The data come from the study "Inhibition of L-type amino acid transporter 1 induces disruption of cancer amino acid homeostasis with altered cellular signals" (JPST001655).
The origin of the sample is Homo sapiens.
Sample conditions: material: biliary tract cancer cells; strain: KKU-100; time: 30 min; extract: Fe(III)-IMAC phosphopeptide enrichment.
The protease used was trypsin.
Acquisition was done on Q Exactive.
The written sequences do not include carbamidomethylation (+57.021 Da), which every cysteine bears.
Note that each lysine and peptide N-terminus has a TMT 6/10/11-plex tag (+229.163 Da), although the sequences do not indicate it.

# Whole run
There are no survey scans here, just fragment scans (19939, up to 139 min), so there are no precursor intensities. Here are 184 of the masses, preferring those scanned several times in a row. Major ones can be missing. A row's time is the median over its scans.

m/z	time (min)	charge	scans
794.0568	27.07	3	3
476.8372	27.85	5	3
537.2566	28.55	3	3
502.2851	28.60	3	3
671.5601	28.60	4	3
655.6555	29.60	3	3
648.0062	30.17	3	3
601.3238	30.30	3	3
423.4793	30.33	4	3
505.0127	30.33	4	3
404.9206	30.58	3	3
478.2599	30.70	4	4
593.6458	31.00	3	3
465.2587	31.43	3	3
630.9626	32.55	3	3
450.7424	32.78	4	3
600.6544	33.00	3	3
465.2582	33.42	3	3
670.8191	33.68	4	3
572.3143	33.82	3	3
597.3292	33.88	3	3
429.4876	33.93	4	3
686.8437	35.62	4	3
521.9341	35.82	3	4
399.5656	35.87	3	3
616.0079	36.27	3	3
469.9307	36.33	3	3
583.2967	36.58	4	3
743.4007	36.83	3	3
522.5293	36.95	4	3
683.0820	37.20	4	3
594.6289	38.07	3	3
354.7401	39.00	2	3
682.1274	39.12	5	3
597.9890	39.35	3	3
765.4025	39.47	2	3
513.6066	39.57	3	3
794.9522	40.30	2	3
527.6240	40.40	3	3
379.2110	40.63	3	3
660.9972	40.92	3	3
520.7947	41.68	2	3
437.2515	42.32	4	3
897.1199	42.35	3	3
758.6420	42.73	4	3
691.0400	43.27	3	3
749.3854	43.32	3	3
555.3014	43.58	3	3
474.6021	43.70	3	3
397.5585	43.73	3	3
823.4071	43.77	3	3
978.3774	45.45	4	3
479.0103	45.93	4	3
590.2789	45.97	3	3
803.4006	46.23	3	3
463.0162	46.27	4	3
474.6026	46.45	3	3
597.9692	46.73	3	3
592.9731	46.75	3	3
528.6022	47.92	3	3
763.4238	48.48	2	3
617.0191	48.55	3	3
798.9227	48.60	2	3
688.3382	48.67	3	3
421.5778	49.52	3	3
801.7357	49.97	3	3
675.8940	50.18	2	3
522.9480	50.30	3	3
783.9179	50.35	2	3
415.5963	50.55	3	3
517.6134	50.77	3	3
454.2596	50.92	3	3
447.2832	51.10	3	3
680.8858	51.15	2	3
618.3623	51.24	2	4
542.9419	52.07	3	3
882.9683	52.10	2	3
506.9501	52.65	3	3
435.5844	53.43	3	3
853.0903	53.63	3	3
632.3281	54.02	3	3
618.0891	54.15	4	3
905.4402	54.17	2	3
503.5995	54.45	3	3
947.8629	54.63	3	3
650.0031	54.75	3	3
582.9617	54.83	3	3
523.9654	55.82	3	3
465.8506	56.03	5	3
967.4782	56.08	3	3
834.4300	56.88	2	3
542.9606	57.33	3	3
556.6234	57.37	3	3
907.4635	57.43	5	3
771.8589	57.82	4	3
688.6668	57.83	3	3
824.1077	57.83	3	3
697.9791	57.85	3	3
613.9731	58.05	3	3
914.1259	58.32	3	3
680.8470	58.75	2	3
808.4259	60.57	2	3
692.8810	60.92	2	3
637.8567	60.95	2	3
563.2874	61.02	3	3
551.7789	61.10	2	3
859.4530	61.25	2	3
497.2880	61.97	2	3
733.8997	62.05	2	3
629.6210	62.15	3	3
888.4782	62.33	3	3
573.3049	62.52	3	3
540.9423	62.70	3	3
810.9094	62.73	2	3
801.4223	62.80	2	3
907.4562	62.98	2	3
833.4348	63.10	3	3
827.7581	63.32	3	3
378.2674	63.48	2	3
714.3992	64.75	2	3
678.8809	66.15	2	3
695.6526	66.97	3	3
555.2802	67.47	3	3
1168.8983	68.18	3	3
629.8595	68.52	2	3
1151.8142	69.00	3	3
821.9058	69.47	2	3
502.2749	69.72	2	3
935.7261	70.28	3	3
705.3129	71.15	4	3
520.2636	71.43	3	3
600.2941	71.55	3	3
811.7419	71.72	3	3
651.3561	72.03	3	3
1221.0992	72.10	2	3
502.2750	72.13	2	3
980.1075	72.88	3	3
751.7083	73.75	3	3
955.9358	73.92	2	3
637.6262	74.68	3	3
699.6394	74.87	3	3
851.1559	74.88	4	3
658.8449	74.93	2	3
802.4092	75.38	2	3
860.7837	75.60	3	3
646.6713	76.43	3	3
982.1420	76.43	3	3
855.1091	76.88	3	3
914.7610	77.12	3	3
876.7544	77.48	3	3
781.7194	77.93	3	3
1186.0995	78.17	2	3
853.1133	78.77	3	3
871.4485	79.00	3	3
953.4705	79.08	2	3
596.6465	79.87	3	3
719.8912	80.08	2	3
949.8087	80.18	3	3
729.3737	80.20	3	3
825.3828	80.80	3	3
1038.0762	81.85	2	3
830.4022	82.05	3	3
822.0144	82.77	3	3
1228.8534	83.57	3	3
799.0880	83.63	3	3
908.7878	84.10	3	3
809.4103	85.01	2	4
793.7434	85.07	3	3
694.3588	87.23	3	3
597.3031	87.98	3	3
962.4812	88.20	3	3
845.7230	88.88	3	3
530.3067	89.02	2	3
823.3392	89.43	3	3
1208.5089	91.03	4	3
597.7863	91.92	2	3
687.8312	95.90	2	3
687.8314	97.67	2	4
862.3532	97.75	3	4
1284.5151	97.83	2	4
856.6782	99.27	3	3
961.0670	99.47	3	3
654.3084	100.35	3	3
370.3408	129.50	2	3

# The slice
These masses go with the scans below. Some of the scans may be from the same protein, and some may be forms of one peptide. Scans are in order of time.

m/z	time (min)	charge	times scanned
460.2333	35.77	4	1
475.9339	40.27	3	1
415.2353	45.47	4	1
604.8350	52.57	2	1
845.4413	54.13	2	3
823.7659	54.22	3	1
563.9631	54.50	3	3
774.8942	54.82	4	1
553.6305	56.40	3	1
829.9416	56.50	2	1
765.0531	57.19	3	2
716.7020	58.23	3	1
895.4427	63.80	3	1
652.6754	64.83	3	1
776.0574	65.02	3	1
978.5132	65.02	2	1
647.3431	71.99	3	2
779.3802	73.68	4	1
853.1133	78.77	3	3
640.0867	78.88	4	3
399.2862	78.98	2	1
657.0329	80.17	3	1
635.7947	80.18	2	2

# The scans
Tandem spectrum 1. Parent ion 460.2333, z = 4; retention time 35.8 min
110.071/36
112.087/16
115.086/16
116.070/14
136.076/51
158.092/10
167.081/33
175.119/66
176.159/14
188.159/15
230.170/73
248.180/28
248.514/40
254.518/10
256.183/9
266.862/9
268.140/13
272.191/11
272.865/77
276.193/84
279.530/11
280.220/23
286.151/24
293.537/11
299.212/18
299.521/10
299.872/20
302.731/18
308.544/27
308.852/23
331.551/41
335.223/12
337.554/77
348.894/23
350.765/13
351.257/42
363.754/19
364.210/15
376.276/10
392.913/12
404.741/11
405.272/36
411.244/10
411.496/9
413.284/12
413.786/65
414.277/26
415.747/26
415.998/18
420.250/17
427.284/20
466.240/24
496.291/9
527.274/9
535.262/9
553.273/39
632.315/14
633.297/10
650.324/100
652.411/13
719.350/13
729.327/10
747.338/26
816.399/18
Fragment assignments: [(175.119, "y1 +R"), (466.240, "y3 +YQ"), (553.273, "y4 +S"), (650.324, "y5 +P"), (248.514, "b2(3+) +KR"), (308.852, "b3(3+) +T(ph)"), (158.092, "y1-17"), (286.151, "y2-17"), (535.262, "y4-18"), (632.315, "y5-18"), (633.297, "y5-17"), (719.350, "y6-98"), (816.399, "y7-98"), (363.754, "b2-17(2+)"), (413.786, "b3-98(2+)"), (112.087, "immonium R-17"), (136.076, "immonium Y"), (230.170, "whole tag")]
Top candidate: KRT(ph)PS(ph)PSYQR (99%)

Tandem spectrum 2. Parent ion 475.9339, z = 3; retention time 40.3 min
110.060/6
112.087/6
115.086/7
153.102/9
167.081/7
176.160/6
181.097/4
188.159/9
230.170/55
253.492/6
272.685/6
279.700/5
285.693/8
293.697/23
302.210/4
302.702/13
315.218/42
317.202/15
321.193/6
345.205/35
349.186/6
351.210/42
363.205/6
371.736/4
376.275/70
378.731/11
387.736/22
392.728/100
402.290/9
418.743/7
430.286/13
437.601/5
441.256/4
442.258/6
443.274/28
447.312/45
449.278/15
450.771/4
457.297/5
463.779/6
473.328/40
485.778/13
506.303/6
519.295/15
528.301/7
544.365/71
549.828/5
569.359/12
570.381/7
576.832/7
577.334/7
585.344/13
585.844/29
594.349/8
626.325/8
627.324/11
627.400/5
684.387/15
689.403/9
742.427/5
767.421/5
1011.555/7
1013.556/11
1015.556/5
Fragment assignments: [(376.275, "y1 +K"), (447.312, "y2 +A"), (544.365, "y3 +P"), (272.685, "y3(2+)"), (317.202, "b1 +S"), (430.286, "b2 +I"), (293.697, "b3(2+) +R"), (351.210, "b4(2+) +D"), (627.400, "y4-98"), (742.427, "y5-98"), (569.359, "b3-17"), (684.387, "b4-17"), (392.728, "b5-98(2+)"), (441.256, "b6-98(2+)"), (402.290, "a2"), (443.274, "precursor-98(3+)"), (112.087, "immonium R-17"), (230.170, "whole tag")]
Top candidate: SIRDT(ph)PAK (99%)

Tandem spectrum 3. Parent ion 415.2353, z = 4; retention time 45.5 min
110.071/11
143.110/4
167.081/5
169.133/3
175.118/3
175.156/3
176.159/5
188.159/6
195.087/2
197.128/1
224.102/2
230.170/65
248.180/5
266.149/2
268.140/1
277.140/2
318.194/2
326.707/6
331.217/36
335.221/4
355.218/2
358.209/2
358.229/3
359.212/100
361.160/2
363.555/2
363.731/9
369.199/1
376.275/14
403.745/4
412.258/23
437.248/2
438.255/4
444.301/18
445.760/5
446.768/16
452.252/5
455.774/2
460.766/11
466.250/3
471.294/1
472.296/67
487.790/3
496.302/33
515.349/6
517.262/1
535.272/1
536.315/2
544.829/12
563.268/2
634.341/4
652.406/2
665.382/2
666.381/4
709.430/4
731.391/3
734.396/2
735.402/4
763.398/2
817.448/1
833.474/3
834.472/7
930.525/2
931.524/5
Fragment assignments: [(376.275, "y1 +K"), (335.221, "y3(2+) +HR"), (363.731, "y4(2+) +G"), (412.258, "y5(2+) +P"), (359.212, "b1 +E"), (472.296, "b2 +L"), (515.349, "y2-17"), (652.406, "y3-17"), (326.707, "y3-17(2+)"), (709.430, "y4-17"), (355.218, "y4-17(2+)"), (403.745, "y5-17(2+)"), (446.768, "y6-98(2+)"), (496.302, "y7-98(2+)"), (544.829, "y8-98(2+)"), (331.217, "a1"), (444.301, "a2"), (169.133, "PV-28 internal"), (195.087, "GH internal"), (197.128, "PV internal"), (110.071, "immonium H"), (230.170, "whole tag")]
Top candidate: ELPVS(ph)PGHRK (99%)

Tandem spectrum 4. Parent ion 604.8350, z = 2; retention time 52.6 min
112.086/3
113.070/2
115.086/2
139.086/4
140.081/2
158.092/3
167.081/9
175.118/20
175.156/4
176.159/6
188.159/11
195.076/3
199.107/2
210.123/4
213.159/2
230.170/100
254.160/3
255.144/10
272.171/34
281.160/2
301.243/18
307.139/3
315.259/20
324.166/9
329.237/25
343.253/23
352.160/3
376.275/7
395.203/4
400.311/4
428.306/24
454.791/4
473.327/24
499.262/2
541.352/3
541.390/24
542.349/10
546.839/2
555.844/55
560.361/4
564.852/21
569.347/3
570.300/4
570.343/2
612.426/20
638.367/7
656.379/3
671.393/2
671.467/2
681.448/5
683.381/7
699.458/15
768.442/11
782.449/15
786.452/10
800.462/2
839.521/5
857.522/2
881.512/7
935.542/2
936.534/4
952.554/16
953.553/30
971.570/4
Fragment assignments: [(175.118, "y1 +R"), (272.171, "y2 +P"), (329.237, "b1 +V"), (428.306, "b2 +V"), (541.390, "b3 +L"), (612.426, "b4 +A"), (699.458, "b5 +S"), (158.092, "y1-17"), (254.160, "y2-18"), (255.144, "y2-17"), (499.262, "y5-98"), (570.300, "y6-98"), (683.381, "y7-98"), (782.449, "y8-98"), (681.448, "b5-18"), (839.521, "b7-98"), (301.243, "a1"), (400.311, "a2"), (671.467, "a5"), (555.844, "precursor-98(2+)"), (213.159, "VL internal"), (112.086, "immonium R-17"), (230.170, "whole tag")]
Top candidate: VVLASAS(ph)PR (98%)

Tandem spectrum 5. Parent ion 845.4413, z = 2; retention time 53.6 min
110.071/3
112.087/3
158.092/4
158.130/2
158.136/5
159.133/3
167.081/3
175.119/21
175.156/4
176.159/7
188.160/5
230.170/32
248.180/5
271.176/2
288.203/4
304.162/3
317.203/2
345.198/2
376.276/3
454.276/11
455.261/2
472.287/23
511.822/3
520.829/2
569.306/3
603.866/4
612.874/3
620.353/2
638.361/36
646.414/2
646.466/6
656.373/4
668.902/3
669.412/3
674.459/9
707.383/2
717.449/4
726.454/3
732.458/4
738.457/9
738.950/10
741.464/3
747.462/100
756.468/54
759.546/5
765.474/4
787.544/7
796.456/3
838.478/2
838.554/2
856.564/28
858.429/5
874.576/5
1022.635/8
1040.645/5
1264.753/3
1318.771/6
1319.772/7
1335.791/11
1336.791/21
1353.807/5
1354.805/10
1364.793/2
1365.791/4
Fragment assignments: [(175.119, "y1 +R"), (288.203, "y2 +L"), (472.287, "y4 +PS"), (317.203, "b1 +S"), (674.459, "b2 +K"), (787.544, "b3 +L"), (158.092, "y1-17"), (271.176, "y2-17"), (454.276, "y4-18"), (455.261, "y4-17"), (638.361, "y6-98"), (856.564, "b4-98"), (646.466, "a2"), (759.546, "a3"), (796.456, "precursor-98(2+)"), (112.087, "immonium R-17"), (230.170, "whole tag")]
Top candidate: SKLS(ph)PS(ph)PSLR (95%)

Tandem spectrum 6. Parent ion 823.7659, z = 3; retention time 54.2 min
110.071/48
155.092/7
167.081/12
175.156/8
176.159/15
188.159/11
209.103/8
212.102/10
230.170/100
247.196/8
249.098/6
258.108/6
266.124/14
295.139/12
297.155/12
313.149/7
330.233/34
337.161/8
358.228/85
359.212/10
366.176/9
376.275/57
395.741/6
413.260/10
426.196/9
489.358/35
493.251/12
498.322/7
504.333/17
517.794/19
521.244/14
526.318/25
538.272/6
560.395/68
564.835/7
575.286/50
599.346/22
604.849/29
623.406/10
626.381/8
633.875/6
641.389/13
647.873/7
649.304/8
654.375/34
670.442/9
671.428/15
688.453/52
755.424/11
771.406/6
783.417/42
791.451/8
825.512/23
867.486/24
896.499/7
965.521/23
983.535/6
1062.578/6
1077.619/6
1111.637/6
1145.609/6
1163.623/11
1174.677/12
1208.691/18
Fragment assignments: [(376.275, "y1 +K"), (489.358, "y2 +L"), (560.395, "y3 +A"), (688.453, "y4 +Q"), (825.512, "y5 +H"), (413.260, "y5(2+)"), (1111.637, "y9"), (1208.691, "y10 +P"), (604.849, "y10(2+)"), (358.228, "b1 +Q"), (526.318, "b3 +PA"), (654.375, "b4 +Q"), (783.417, "b5 +E"), (896.499, "b6 +L"), (983.535, "b7 +S"), (670.442, "y4-18"), (671.428, "y4-17"), (965.521, "b7-18"), (1062.578, "b8-18"), (1163.623, "b9-98"), (330.233, "a1"), (498.322, "a3"), (626.381, "a4"), (755.424, "a5"), (209.103, "AH internal"), (212.102, "PGG internal"), (258.108, "QE internal"), (266.124, "HQ internal"), (297.155, "PAQ internal"), (313.149, "PGGT internal"), (337.161, "AHQ internal"), (426.196, "PAQE internal"), (521.244, "PGGTAH internal"), (110.071, "immonium H"), (230.170, "whole tag")]
Top candidate: QPAQELSPT(ph)PGGTAHQALK (55%); alternatively QPAQELS(ph)PTPGGTAHQALK (45%)

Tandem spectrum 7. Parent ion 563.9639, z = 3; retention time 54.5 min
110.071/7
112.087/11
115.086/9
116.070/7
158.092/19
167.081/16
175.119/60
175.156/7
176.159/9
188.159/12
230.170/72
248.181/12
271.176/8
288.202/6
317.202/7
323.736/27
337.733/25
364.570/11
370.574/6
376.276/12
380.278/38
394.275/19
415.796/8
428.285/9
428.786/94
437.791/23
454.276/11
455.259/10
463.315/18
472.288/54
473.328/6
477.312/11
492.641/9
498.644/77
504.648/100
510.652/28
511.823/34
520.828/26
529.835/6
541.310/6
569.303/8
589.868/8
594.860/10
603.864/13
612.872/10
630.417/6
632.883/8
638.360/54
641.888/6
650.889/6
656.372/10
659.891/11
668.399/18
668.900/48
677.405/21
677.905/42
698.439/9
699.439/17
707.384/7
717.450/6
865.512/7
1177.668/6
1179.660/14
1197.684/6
The same neutral mass as scan 5, at another charge. Recurring here: scan 5's b1, y1, y2 and y4.
Fragment assignments: [(175.119, "y1 +R"), (288.202, "y2 +L"), (472.288, "y4 +PS"), (317.202, "b1 +S"), (337.733, "b2(2+) +K"), (394.275, "b3(2+) +L"), (158.092, "y1-17"), (271.176, "y2-17"), (454.276, "y4-18"), (455.259, "y4-17"), (541.310, "y5-98"), (638.360, "y6-98"), (428.786, "b4-98(2+)"), (477.312, "b5-98(2+)"), (112.087, "immonium R-17"), (230.170, "whole tag")]
Top candidate: SKLS(ph)PS(ph)PSLR (99%)

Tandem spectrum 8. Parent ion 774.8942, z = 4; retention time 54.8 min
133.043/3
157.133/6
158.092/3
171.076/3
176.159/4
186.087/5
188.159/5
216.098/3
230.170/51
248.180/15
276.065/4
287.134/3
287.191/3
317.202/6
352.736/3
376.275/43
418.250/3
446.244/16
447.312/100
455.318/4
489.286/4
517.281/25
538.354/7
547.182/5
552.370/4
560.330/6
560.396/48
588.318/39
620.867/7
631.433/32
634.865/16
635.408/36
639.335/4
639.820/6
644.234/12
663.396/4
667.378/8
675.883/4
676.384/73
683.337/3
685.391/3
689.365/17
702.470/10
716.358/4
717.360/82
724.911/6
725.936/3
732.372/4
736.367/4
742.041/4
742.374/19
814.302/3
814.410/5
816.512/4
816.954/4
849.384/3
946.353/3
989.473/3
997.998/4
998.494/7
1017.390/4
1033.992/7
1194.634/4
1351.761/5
Fragment assignments: [(376.275, "y1 +K"), (447.312, "y2 +A"), (560.396, "y3 +I"), (631.433, "y4 +A"), (702.470, "y5 +A"), (816.512, "y6 +N"), (317.202, "b1 +S"), (446.244, "b2 +E"), (517.281, "b3 +A"), (588.318, "b4 +A"), (717.360, "b5 +E"), (814.410, "b6 +P"), (634.865, "b8(2+) +PK"), (989.473, "b14(2+)"), (1351.761, "b9-98"), (676.384, "b9-98(2+)"), (724.911, "b10-98(2+)"), (816.954, "b12-98(2+)"), (997.998, "b15-98(2+)"), (418.250, "a2"), (489.286, "a3"), (689.365, "a5"), (158.092, "NA-28 internal"), (186.087, "NA internal"), (216.098, "TN internal"), (276.065, "CD internal"), (287.134, "TNA internal"), (455.318, "PK internal"), (547.182, "PSSCD internal"), (552.370, "PPK internal"), (644.234, "PPSSCD internal"), (133.043, "immonium C(cam)"), (230.170, "whole tag"), (998.494, "b15-98(2+) M+1")]
Top candidate: SEAAEPPKT(ph)PPSSCDSTNAAIAK (98%)

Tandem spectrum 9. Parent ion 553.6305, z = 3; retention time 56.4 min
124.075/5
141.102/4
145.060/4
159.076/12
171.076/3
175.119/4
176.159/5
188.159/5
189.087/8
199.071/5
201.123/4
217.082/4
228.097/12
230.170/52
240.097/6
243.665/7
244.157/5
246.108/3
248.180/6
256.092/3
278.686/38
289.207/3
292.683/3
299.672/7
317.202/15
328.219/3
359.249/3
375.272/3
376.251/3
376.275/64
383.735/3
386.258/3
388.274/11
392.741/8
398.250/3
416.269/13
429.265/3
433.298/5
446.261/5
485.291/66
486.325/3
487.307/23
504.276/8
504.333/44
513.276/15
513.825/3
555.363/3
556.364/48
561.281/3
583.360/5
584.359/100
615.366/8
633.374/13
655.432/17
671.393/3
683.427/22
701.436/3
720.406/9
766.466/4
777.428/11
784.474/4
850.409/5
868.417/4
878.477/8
Fragment assignments: [(376.275, "y1 +K"), (504.333, "y2 +Q"), (633.374, "y3 +E"), (720.406, "y4 +S"), (777.428, "y5 +G"), (878.477, "y6 +T"), (317.202, "b1 +S"), (416.269, "b2 +V"), (359.249, "y1-17"), (486.325, "y2-18"), (487.307, "y2-17"), (244.157, "y2-17(2+)"), (615.366, "y3-18"), (485.291, "b3-98"), (584.359, "b4-98"), (683.427, "b5-98"), (784.474, "b6-98"), (289.207, "a1"), (388.274, "a2"), (145.060, "GS internal"), (159.076, "TG internal"), (189.087, "SE-28 internal"), (199.071, "SE-18 internal"), (201.123, "VT internal"), (217.082, "SE internal"), (228.097, "TGS-18 internal"), (246.108, "TGS internal"), (230.170, "whole tag")]
Top candidate: SVS(ph)VVTGSEQK (99%)

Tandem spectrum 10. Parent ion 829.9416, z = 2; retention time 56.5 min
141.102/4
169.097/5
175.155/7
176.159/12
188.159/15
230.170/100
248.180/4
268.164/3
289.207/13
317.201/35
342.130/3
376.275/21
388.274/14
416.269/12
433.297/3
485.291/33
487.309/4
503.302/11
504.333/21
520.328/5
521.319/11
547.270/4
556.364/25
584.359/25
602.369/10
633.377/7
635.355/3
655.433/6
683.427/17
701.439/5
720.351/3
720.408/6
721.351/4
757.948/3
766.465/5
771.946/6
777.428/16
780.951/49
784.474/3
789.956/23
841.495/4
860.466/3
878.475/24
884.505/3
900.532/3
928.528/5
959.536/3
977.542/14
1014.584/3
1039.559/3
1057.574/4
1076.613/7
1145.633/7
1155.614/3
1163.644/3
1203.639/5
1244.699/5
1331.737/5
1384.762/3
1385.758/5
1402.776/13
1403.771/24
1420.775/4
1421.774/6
Same neutral mass as scan 9, in a different charge state and at about the same time. The peaks in common include scan 9's b1, b2, y1, y2, y3, y4, y5 and y6.
Fragment assignments: [(376.275, "y1 +K"), (504.333, "y2 +Q"), (633.377, "y3 +E"), (720.408, "y4 +S"), (777.428, "y5 +G"), (878.475, "y6 +T"), (977.542, "y7 +V"), (1076.613, "y8 +V"), (317.201, "b1 +S"), (416.269, "b2 +V"), (487.309, "y2-17"), (860.466, "y6-18"), (959.536, "y7-18"), (1145.633, "y9-98"), (1244.699, "y10-98"), (485.291, "b3-98"), (584.359, "b4-98"), (683.427, "b5-98"), (784.474, "b6-98"), (841.495, "b7-98"), (928.528, "b8-98"), (1057.574, "b9-98"), (289.207, "a1"), (388.274, "a2"), (780.951, "precursor-98(2+)"), (230.170, "whole tag")]
Top candidate: SVS(ph)VVTGSEQK (98%)

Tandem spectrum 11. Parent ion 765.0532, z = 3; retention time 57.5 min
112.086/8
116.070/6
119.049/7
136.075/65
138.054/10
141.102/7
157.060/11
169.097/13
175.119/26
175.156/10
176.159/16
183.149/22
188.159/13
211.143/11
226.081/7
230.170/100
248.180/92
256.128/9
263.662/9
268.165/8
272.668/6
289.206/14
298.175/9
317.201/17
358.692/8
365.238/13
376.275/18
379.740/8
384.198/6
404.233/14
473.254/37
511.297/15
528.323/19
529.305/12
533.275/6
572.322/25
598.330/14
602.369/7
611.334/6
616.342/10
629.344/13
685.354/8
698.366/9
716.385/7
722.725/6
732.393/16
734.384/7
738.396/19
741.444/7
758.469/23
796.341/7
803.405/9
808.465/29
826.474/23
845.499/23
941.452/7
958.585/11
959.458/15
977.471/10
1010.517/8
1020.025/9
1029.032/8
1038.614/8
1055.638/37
Fragment assignments: none
Top candidate: unknown

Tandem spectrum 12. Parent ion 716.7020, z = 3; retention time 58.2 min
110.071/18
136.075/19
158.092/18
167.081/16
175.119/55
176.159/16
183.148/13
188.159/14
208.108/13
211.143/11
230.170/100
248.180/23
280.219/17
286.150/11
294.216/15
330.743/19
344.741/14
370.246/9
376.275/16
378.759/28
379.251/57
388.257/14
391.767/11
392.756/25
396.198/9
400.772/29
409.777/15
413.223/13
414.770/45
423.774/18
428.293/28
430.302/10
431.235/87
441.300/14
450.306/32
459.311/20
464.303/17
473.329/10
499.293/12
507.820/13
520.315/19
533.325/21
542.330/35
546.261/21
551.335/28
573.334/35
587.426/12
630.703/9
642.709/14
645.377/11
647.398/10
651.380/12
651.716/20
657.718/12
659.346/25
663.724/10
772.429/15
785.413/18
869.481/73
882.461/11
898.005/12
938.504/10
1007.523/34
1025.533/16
Fragment assignments: [(175.119, "y1 +R"), (431.235, "y3 +QQ"), (546.261, "y4 +D"), (659.346, "y5 +L"), (772.429, "y6 +L"), (869.481, "y7 +P"), (587.426, "b1 +K"), (294.216, "b1(2+)"), (344.741, "b2(2+) +T"), (158.092, "y1-17"), (286.150, "y2-17"), (413.223, "y3-18"), (938.504, "y8-98"), (1025.533, "y9-98"), (379.251, "b3-98(2+)"), (414.770, "b4-98(2+)"), (464.303, "b5-98(2+)"), (507.820, "b6-98(2+)"), (230.170, "whole tag")]
Top candidate: KTS(ph)AVSS(ph)PLLDQQR (95%)

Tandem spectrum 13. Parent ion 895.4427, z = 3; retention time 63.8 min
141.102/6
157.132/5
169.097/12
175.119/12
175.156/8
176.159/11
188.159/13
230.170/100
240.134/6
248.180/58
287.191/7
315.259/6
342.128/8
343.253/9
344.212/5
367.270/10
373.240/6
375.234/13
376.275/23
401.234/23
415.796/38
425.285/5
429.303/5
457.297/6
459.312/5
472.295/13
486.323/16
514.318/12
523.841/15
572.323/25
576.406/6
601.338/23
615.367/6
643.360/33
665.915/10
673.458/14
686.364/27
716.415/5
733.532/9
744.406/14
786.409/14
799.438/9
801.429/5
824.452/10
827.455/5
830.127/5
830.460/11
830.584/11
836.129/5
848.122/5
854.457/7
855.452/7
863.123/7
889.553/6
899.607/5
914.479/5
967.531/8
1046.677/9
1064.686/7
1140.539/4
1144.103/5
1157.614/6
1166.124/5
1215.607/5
Fragment assignments: [(376.275, "y1 +K"), (733.532, "y2 +K"), (367.270, "y2(2+)"), (830.584, "y3 +P"), (415.796, "y3(2+)"), (287.191, "b1 +G"), (401.234, "b2 +N"), (514.318, "b3 +I"), (643.360, "b4 +E"), (744.406, "b5 +T"), (899.607, "y4-98"), (1046.677, "y5-98"), (523.841, "y5-98(2+)"), (665.915, "y8-98(2+)"), (914.479, "b7-98"), (373.240, "a2"), (486.323, "a3"), (615.367, "a4"), (716.415, "a5"), (230.170, "whole tag")]
Top candidate: GNIETTS(ph)EDGQVFS(ph)PKK (50%); alternatively GNIETT(ph)SEDGQVFS(ph)PKK (50%)

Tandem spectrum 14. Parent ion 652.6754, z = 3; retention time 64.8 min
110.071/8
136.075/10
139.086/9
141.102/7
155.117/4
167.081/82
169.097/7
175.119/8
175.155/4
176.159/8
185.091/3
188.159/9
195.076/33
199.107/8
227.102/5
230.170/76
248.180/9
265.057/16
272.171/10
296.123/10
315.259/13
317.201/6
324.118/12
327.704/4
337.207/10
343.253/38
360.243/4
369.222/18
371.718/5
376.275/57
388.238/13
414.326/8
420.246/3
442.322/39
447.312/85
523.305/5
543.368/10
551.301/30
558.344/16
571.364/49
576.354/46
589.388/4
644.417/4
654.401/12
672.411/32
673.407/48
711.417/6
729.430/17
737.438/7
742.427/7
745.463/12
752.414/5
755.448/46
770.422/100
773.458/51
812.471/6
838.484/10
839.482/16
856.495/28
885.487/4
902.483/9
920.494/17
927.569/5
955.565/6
Fragment assignments: [(376.275, "y1 +K"), (447.312, "y2 +A"), (576.354, "y3 +E"), (673.407, "y4 +P"), (337.207, "y4(2+)"), (343.253, "b1 +L"), (442.322, "b2 +V"), (571.364, "b3 +E"), (672.411, "b4 +T"), (773.458, "b5 +T"), (920.494, "b6 +M(ox)"), (558.344, "y3-18"), (742.427, "y5-98"), (371.718, "y5-98(2+)"), (839.482, "y6-98"), (420.246, "y6-98(2+)"), (654.401, "b4-18"), (755.448, "b5-18"), (856.495, "b6-64"), (902.483, "b6-18"), (955.565, "b7-64"), (315.259, "a1"), (414.326, "a2"), (543.368, "a3"), (644.417, "a4"), (745.463, "a5"), (199.107, "PE-28 internal"), (227.102, "PE internal"), (265.057, "PS(ph) internal"), (230.170, "whole tag")]
Top candidate: LVETTM(ox)VPS(ph)PEAK (99%)

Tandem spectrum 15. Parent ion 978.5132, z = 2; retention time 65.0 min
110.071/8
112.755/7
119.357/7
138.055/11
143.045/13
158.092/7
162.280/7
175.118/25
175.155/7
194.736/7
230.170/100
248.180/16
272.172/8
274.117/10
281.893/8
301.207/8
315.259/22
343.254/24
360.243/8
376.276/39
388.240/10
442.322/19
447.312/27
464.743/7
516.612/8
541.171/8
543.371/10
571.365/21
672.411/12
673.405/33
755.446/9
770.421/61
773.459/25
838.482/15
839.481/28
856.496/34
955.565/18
Same neutral mass as scan 14, in a different charge state and at about the same time. Shared peaks include that scan's b1, b2, b3, b4, b5, y1, y2 and y4.
Fragment assignments: [(376.276, "y1 +K"), (447.312, "y2 +A"), (673.405, "y4 +PE"), (343.254, "b1 +L"), (442.322, "b2 +V"), (571.365, "b3 +E"), (672.411, "b4 +T"), (773.459, "b5 +T"), (839.481, "y6-98"), (755.446, "b5-18"), (856.496, "b6-64"), (955.565, "b7-64"), (315.259, "a1"), (543.371, "a3"), (230.170, "whole tag")]
Top candidate: LVETTM(ox)VPS(ph)PEAK (99%)

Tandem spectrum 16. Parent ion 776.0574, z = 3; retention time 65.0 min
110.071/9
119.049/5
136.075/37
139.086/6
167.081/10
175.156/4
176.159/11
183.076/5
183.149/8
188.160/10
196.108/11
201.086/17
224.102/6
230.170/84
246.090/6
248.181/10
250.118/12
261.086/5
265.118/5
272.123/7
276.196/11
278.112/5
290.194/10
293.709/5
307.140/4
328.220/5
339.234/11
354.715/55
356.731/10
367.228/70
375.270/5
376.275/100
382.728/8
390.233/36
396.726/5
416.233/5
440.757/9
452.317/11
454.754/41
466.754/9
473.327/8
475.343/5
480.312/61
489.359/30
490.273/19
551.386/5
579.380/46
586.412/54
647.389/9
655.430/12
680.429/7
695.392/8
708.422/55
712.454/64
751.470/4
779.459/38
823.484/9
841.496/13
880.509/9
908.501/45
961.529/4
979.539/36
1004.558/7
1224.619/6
Fragment assignments: [(376.275, "y1 +K"), (489.359, "y2 +I"), (586.412, "y3 +P"), (293.709, "y3(2+)"), (367.228, "b1 +H"), (480.312, "b2 +I"), (579.380, "b3 +V"), (290.194, "b3(2+)"), (708.422, "b4 +E"), (354.715, "b4(2+)"), (779.459, "b5 +A"), (390.233, "b5(2+)"), (908.501, "b6 +E"), (454.754, "b6(2+)"), (979.539, "b7 +A"), (490.273, "b7(2+)"), (1224.619, "b9 +MN"), (655.430, "y4-98"), (328.220, "y4-98(2+)"), (712.454, "y5-98"), (356.731, "y5-98(2+)"), (841.496, "y6-98"), (1004.558, "y7-98"), (961.529, "b7-18"), (339.234, "a1"), (452.317, "a2"), (551.386, "a3"), (680.429, "a4"), (751.470, "a5"), (880.509, "a6"), (183.076, "EA-18 internal"), (201.086, "EA internal"), (246.090, "MN internal"), (250.118, "NY-28 internal"), (272.123, "AEA internal"), (278.112, "NY internal"), (110.071, "immonium H"), (136.075, "immonium Y"), (230.170, "whole tag")]
Top candidate: HIVEAEAMNYEGS(ph)PIK (99%)

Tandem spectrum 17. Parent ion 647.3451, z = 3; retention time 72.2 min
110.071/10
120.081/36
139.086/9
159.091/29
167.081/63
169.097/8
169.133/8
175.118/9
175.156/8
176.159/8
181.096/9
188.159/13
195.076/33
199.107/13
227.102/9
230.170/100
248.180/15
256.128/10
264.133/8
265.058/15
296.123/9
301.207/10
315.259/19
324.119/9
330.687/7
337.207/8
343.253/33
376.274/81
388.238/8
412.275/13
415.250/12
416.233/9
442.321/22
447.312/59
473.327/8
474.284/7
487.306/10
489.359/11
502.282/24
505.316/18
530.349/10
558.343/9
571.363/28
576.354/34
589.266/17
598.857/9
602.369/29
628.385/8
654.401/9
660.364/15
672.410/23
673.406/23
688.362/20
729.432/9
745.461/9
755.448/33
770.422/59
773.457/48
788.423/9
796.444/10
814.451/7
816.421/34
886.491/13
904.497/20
Relative to scan 14, the neutral mass is about 15.99 Da lighter. Recurring here: scan 14's b3, b4, b5, y1, y2, y3, y4 and y4(2+). Moved by the same mass: scan 14's b6 to 904.497.
Fragment assignments: [(376.274, "y1 +K"), (447.312, "y2 +A"), (576.354, "y3 +E"), (673.406, "y4 +P"), (337.207, "y4(2+)"), (343.253, "b1 +L"), (442.321, "b2 +V"), (571.363, "b3 +E"), (672.410, "b4 +T"), (773.457, "b5 +T"), (904.497, "b6 +M"), (558.343, "y3-18"), (654.401, "b4-18"), (755.448, "b5-18"), (886.491, "b6-18"), (315.259, "a1"), (745.461, "a5"), (230.170, "whole tag")]
Top candidate: LVETTMVPS(ph)PEAK (99%)

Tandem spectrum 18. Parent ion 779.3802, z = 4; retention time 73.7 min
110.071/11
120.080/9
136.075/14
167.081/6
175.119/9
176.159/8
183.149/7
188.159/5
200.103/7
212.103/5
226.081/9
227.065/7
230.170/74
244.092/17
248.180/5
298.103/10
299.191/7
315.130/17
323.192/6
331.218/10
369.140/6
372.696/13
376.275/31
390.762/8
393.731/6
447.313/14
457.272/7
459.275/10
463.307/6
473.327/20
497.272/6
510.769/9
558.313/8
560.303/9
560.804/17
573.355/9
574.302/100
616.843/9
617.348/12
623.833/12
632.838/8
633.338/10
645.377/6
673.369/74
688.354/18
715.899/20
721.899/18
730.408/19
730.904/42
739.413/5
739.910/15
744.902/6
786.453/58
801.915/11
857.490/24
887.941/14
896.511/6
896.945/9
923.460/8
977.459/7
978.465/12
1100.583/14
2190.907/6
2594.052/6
Fragment assignments: [(376.275, "y1 +K"), (447.313, "y2 +A"), (331.218, "b1 +T"), (459.275, "b2 +Q"), (574.302, "b3 +D"), (673.369, "b4 +V"), (786.453, "b5 +L"), (857.490, "b6 +A"), (1100.583, "b8 +QD"), (573.355, "y4-98"), (457.272, "y7-98(2+)"), (558.313, "y9-98(2+)"), (623.833, "y10-98(2+)"), (688.354, "y11-98(2+)"), (744.902, "y12-98(2+)"), (801.915, "y13-98(2+)"), (887.941, "y15-98(2+)"), (923.460, "y16-98(2+)"), (645.377, "a4"), (200.103, "AQ internal"), (244.092, "QD internal"), (315.130, "AQD internal"), (230.170, "whole tag")]
Top candidate: TQDVLAQDAAGDNLEMMAPSRGS(ph)AK (80%); alternatively TQDVLAQDAAGDNLEMMAPS(ph)RGSAK (20%)

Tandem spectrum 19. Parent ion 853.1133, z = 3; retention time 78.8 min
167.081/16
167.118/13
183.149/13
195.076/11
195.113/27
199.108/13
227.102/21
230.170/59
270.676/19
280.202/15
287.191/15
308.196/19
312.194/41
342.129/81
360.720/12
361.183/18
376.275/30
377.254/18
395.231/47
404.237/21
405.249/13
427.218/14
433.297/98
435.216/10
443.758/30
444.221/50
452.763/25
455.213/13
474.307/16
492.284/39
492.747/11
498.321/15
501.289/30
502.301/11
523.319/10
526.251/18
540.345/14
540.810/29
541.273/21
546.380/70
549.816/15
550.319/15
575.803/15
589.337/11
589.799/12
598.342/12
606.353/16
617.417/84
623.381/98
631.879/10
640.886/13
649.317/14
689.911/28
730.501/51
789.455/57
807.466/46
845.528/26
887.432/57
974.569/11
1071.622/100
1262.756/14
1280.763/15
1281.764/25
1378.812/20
Fragment assignments: [(376.275, "y1 +K"), (433.297, "y2 +G"), (546.380, "y3 +L"), (617.417, "y4 +A"), (730.501, "y5 +I"), (845.528, "y6 +D"), (974.569, "y7 +E"), (1071.622, "y8 +P"), (1281.764, "y10 +PI"), (1378.812, "y11 +P"), (689.911, "y11(2+)"), (287.191, "b1 +G"), (540.345, "b3 +PR"), (270.676, "b3(2+)"), (361.183, "b4(2+) +T(ph)"), (523.319, "b3-17"), (623.381, "b4-98"), (312.194, "b4-98(2+)"), (360.720, "b5-98(2+)"), (887.432, "b6-98"), (444.221, "b6-98(2+)"), (492.747, "b7-98(2+)"), (541.273, "b8-98(2+)"), (589.799, "b9-98(2+)"), (167.118, "PP-28 internal"), (195.113, "PP internal"), (199.108, "PE-28 internal"), (227.102, "PE internal"), (308.196, "PPI internal"), (342.129, "PED internal"), (405.249, "PPPI internal"), (455.213, "IPED internal"), (502.301, "PPPPI internal"), (526.251, "PEDIA internal"), (649.317, "PPIPED internal"), (230.170, "whole tag")]
Top candidate: GPRT(ph)PS(ph)PPPPIPEDIALGK (99%)

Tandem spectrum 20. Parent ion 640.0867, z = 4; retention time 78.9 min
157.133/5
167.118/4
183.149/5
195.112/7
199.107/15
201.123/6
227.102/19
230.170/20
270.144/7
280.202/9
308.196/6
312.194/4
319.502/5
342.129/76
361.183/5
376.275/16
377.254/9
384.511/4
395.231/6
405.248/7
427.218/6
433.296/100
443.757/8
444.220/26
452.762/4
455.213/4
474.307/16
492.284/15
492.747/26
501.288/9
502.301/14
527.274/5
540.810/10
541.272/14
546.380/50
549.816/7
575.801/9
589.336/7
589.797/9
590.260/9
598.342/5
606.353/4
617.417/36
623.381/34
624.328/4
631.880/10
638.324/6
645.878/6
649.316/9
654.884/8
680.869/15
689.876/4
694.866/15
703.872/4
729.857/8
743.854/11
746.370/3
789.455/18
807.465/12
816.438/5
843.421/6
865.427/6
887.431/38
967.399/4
Same neutral mass as scan 19, in a different charge state and at about the same time. The peaks in common include scan 19's b4(2+), y1, y2, y3 and y4.
Fragment assignments: [(376.275, "y1 +K"), (433.296, "y2 +G"), (546.380, "y3 +L"), (617.417, "y4 +A"), (361.183, "b4(2+)"), (590.260, "b8(2+)"), (743.854, "b11(2+) +PPI"), (623.381, "b4-98"), (312.194, "b4-98(2+)"), (887.431, "b6-98"), (967.399, "b6-18"), (444.220, "b6-98(2+)"), (492.747, "b7-98(2+)"), (541.272, "b8-98(2+)"), (589.797, "b9-98(2+)"), (638.324, "b10-98(2+)"), (694.866, "b11-98(2+)"), (865.427, "b14-98(2+)"), (167.118, "PP-28 internal"), (195.112, "PP internal"), (199.107, "PE-28 internal"), (227.102, "PE internal"), (308.196, "PPI internal"), (342.129, "PED internal"), (405.248, "PPPI internal"), (455.213, "IPED internal"), (502.301, "PPPPI internal"), (649.316, "PPIPED internal"), (230.170, "whole tag")]
Top candidate: GPRT(ph)PS(ph)PPPPIPEDIALGK (99%)

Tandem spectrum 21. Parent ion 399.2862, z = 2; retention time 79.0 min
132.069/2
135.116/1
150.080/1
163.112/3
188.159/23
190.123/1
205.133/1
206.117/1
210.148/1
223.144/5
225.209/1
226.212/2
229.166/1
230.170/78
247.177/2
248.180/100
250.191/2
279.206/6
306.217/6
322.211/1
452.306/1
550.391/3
Fragment assignments: none
Top candidate: no confident match

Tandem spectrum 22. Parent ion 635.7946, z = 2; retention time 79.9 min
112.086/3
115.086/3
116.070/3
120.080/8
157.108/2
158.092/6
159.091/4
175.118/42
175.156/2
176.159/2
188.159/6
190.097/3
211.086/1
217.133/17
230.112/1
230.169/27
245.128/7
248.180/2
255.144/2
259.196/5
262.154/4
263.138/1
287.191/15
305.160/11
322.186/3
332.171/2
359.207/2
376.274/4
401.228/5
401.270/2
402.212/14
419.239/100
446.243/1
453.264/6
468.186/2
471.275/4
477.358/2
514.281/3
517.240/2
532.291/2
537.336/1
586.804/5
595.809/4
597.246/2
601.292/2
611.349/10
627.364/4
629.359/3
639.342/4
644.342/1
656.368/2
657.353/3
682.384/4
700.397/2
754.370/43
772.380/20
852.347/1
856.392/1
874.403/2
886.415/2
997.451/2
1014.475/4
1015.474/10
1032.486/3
Fragment assignments: [(175.118, "y1 +R"), (322.186, "y2 +F"), (419.239, "y3 +P"), (287.191, "b1 +G"), (852.347, "b5"), (157.108, "y1-18"), (158.092, "y1-17"), (305.160, "y2-17"), (401.228, "y3-18"), (402.212, "y3-17"), (517.240, "y4-17"), (886.415, "y7-98"), (453.264, "b3-98"), (639.342, "b4-98"), (754.370, "b5-98"), (259.196, "a1"), (586.804, "precursor-98(2+)"), (217.133, "PF-28 internal"), (245.128, "PF internal"), (112.086, "immonium R-17"), (120.080, "immonium F"), (159.091, "immonium W"), (230.169, "whole tag")]
Top candidate: GPS(ph)WDPFR (99%)

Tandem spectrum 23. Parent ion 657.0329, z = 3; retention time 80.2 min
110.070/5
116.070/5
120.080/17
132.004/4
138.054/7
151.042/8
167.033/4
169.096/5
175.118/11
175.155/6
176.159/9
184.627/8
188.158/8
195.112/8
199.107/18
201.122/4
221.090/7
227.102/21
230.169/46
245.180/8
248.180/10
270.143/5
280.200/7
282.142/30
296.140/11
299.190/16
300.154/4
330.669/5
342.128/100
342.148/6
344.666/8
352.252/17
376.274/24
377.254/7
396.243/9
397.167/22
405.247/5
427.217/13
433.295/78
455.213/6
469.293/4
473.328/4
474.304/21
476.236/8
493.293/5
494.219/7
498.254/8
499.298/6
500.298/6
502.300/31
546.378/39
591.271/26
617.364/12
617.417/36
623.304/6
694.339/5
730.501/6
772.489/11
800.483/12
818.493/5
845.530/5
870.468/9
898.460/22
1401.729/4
Against scan 20, the neutral mass is about 588.24 Da lighter. The peaks in common include scan 20's y1, y2, y3 and y4.
Fragment assignments: [(376.274, "y1 +K"), (433.295, "y2 +G"), (546.378, "y3 +L"), (617.417, "y4 +A"), (730.501, "y5 +I"), (845.530, "y6 +D"), (397.167, "b1 +S(ph)"), (494.219, "b2 +P"), (591.271, "b3 +P"), (898.460, "b6 +PPI"), (396.243, "b2-98"), (493.293, "b3-98"), (800.483, "b6-98"), (870.468, "a6"), (300.154, "DIA internal"), (342.128, "PED internal"), (405.247, "PPPI internal"), (455.213, "IPED internal"), (502.300, "PPPPI internal"), (230.169, "whole tag")]
Top candidate: S(ph)PPPPIPEDIALGK (99%)

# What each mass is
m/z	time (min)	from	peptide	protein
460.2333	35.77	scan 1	KRT(ph)PS(ph)PSYQR	ZC3H13
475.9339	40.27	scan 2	SIRDT(ph)PAK	NPM1
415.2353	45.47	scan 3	ELPVS(ph)PGHRK	NFE2L2
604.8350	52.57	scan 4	VVLASAS(ph)PR	ASMTL
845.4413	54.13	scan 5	SKLS(ph)PS(ph)PSLR	ZC3H13
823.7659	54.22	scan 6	QPAQELSPT(ph)PGGTAHQALK (site uncertain)	CEP131
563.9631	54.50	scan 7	SKLS(ph)PS(ph)PSLR	ZC3H13
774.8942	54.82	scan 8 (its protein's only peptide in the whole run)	SEAAEPPKT(ph)PPSSCDSTNAAIAK	KMT5A (rests on one peptide)
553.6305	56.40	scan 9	SVS(ph)VVTGSEQK	CEP131
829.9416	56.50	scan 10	SVS(ph)VVTGSEQK	CEP131
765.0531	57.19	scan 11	unassigned	-
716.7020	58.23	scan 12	KTS(ph)AVSS(ph)PLLDQQR	ZC3H13
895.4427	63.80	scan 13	GNIETTS(ph)EDGQVFS(ph)PKK (site uncertain)	ZC3H13
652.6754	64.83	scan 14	LVETTM(ox)VPS(ph)PEAK	NFE2L2
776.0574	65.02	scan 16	HIVEAEAMNYEGS(ph)PIK	NPM1
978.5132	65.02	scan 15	LVETTM(ox)VPS(ph)PEAK	NFE2L2
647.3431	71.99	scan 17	LVETTMVPS(ph)PEAK	NFE2L2
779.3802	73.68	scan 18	TQDVLAQDAAGDNLEMMAPSRGS(ph)AK (site uncertain)	CEP131
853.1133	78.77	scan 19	GPRT(ph)PS(ph)PPPPIPEDIALGK	ZC3H13
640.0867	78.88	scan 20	GPRT(ph)PS(ph)PPPPIPEDIALGK	ZC3H13
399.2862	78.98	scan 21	unassigned	-
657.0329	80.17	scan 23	S(ph)PPPPIPEDIALGK	ZC3H13
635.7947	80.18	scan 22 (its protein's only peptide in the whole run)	GPS(ph)WDPFR	HSPB1 (rests on one peptide)

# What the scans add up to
- Scans 1, 5, 7, 12, 13, 19, 20 and 23: 6 peptides of Zinc finger CCCH domain-containing protein 13 (ZC3H13, Q5T200). These scans cover residues 204-213, 236-249, 260-278, 352-361 and 980-996 of its 1668 residues.
- Scans 2 and 16: 2 peptides of Nucleophosmin (NPM1, P06748). These scans cover residues 58-73 and 195-202 of its 294 residues.
- Scans 3, 14, 15 and 17: 2 peptides of Nuclear factor erythroid 2-related factor 2 (NFE2L2, Q16236). These scans cover residues 207-219 and 429-438 of its 605 residues.
- Scans 6, 9, 10 and 18: 3 peptides of Centrosomal protein of 131 kDa (CEP131, Q9UPN4). These scans cover residues 45-55, 375-393 and 428-452 of its 1083 residues.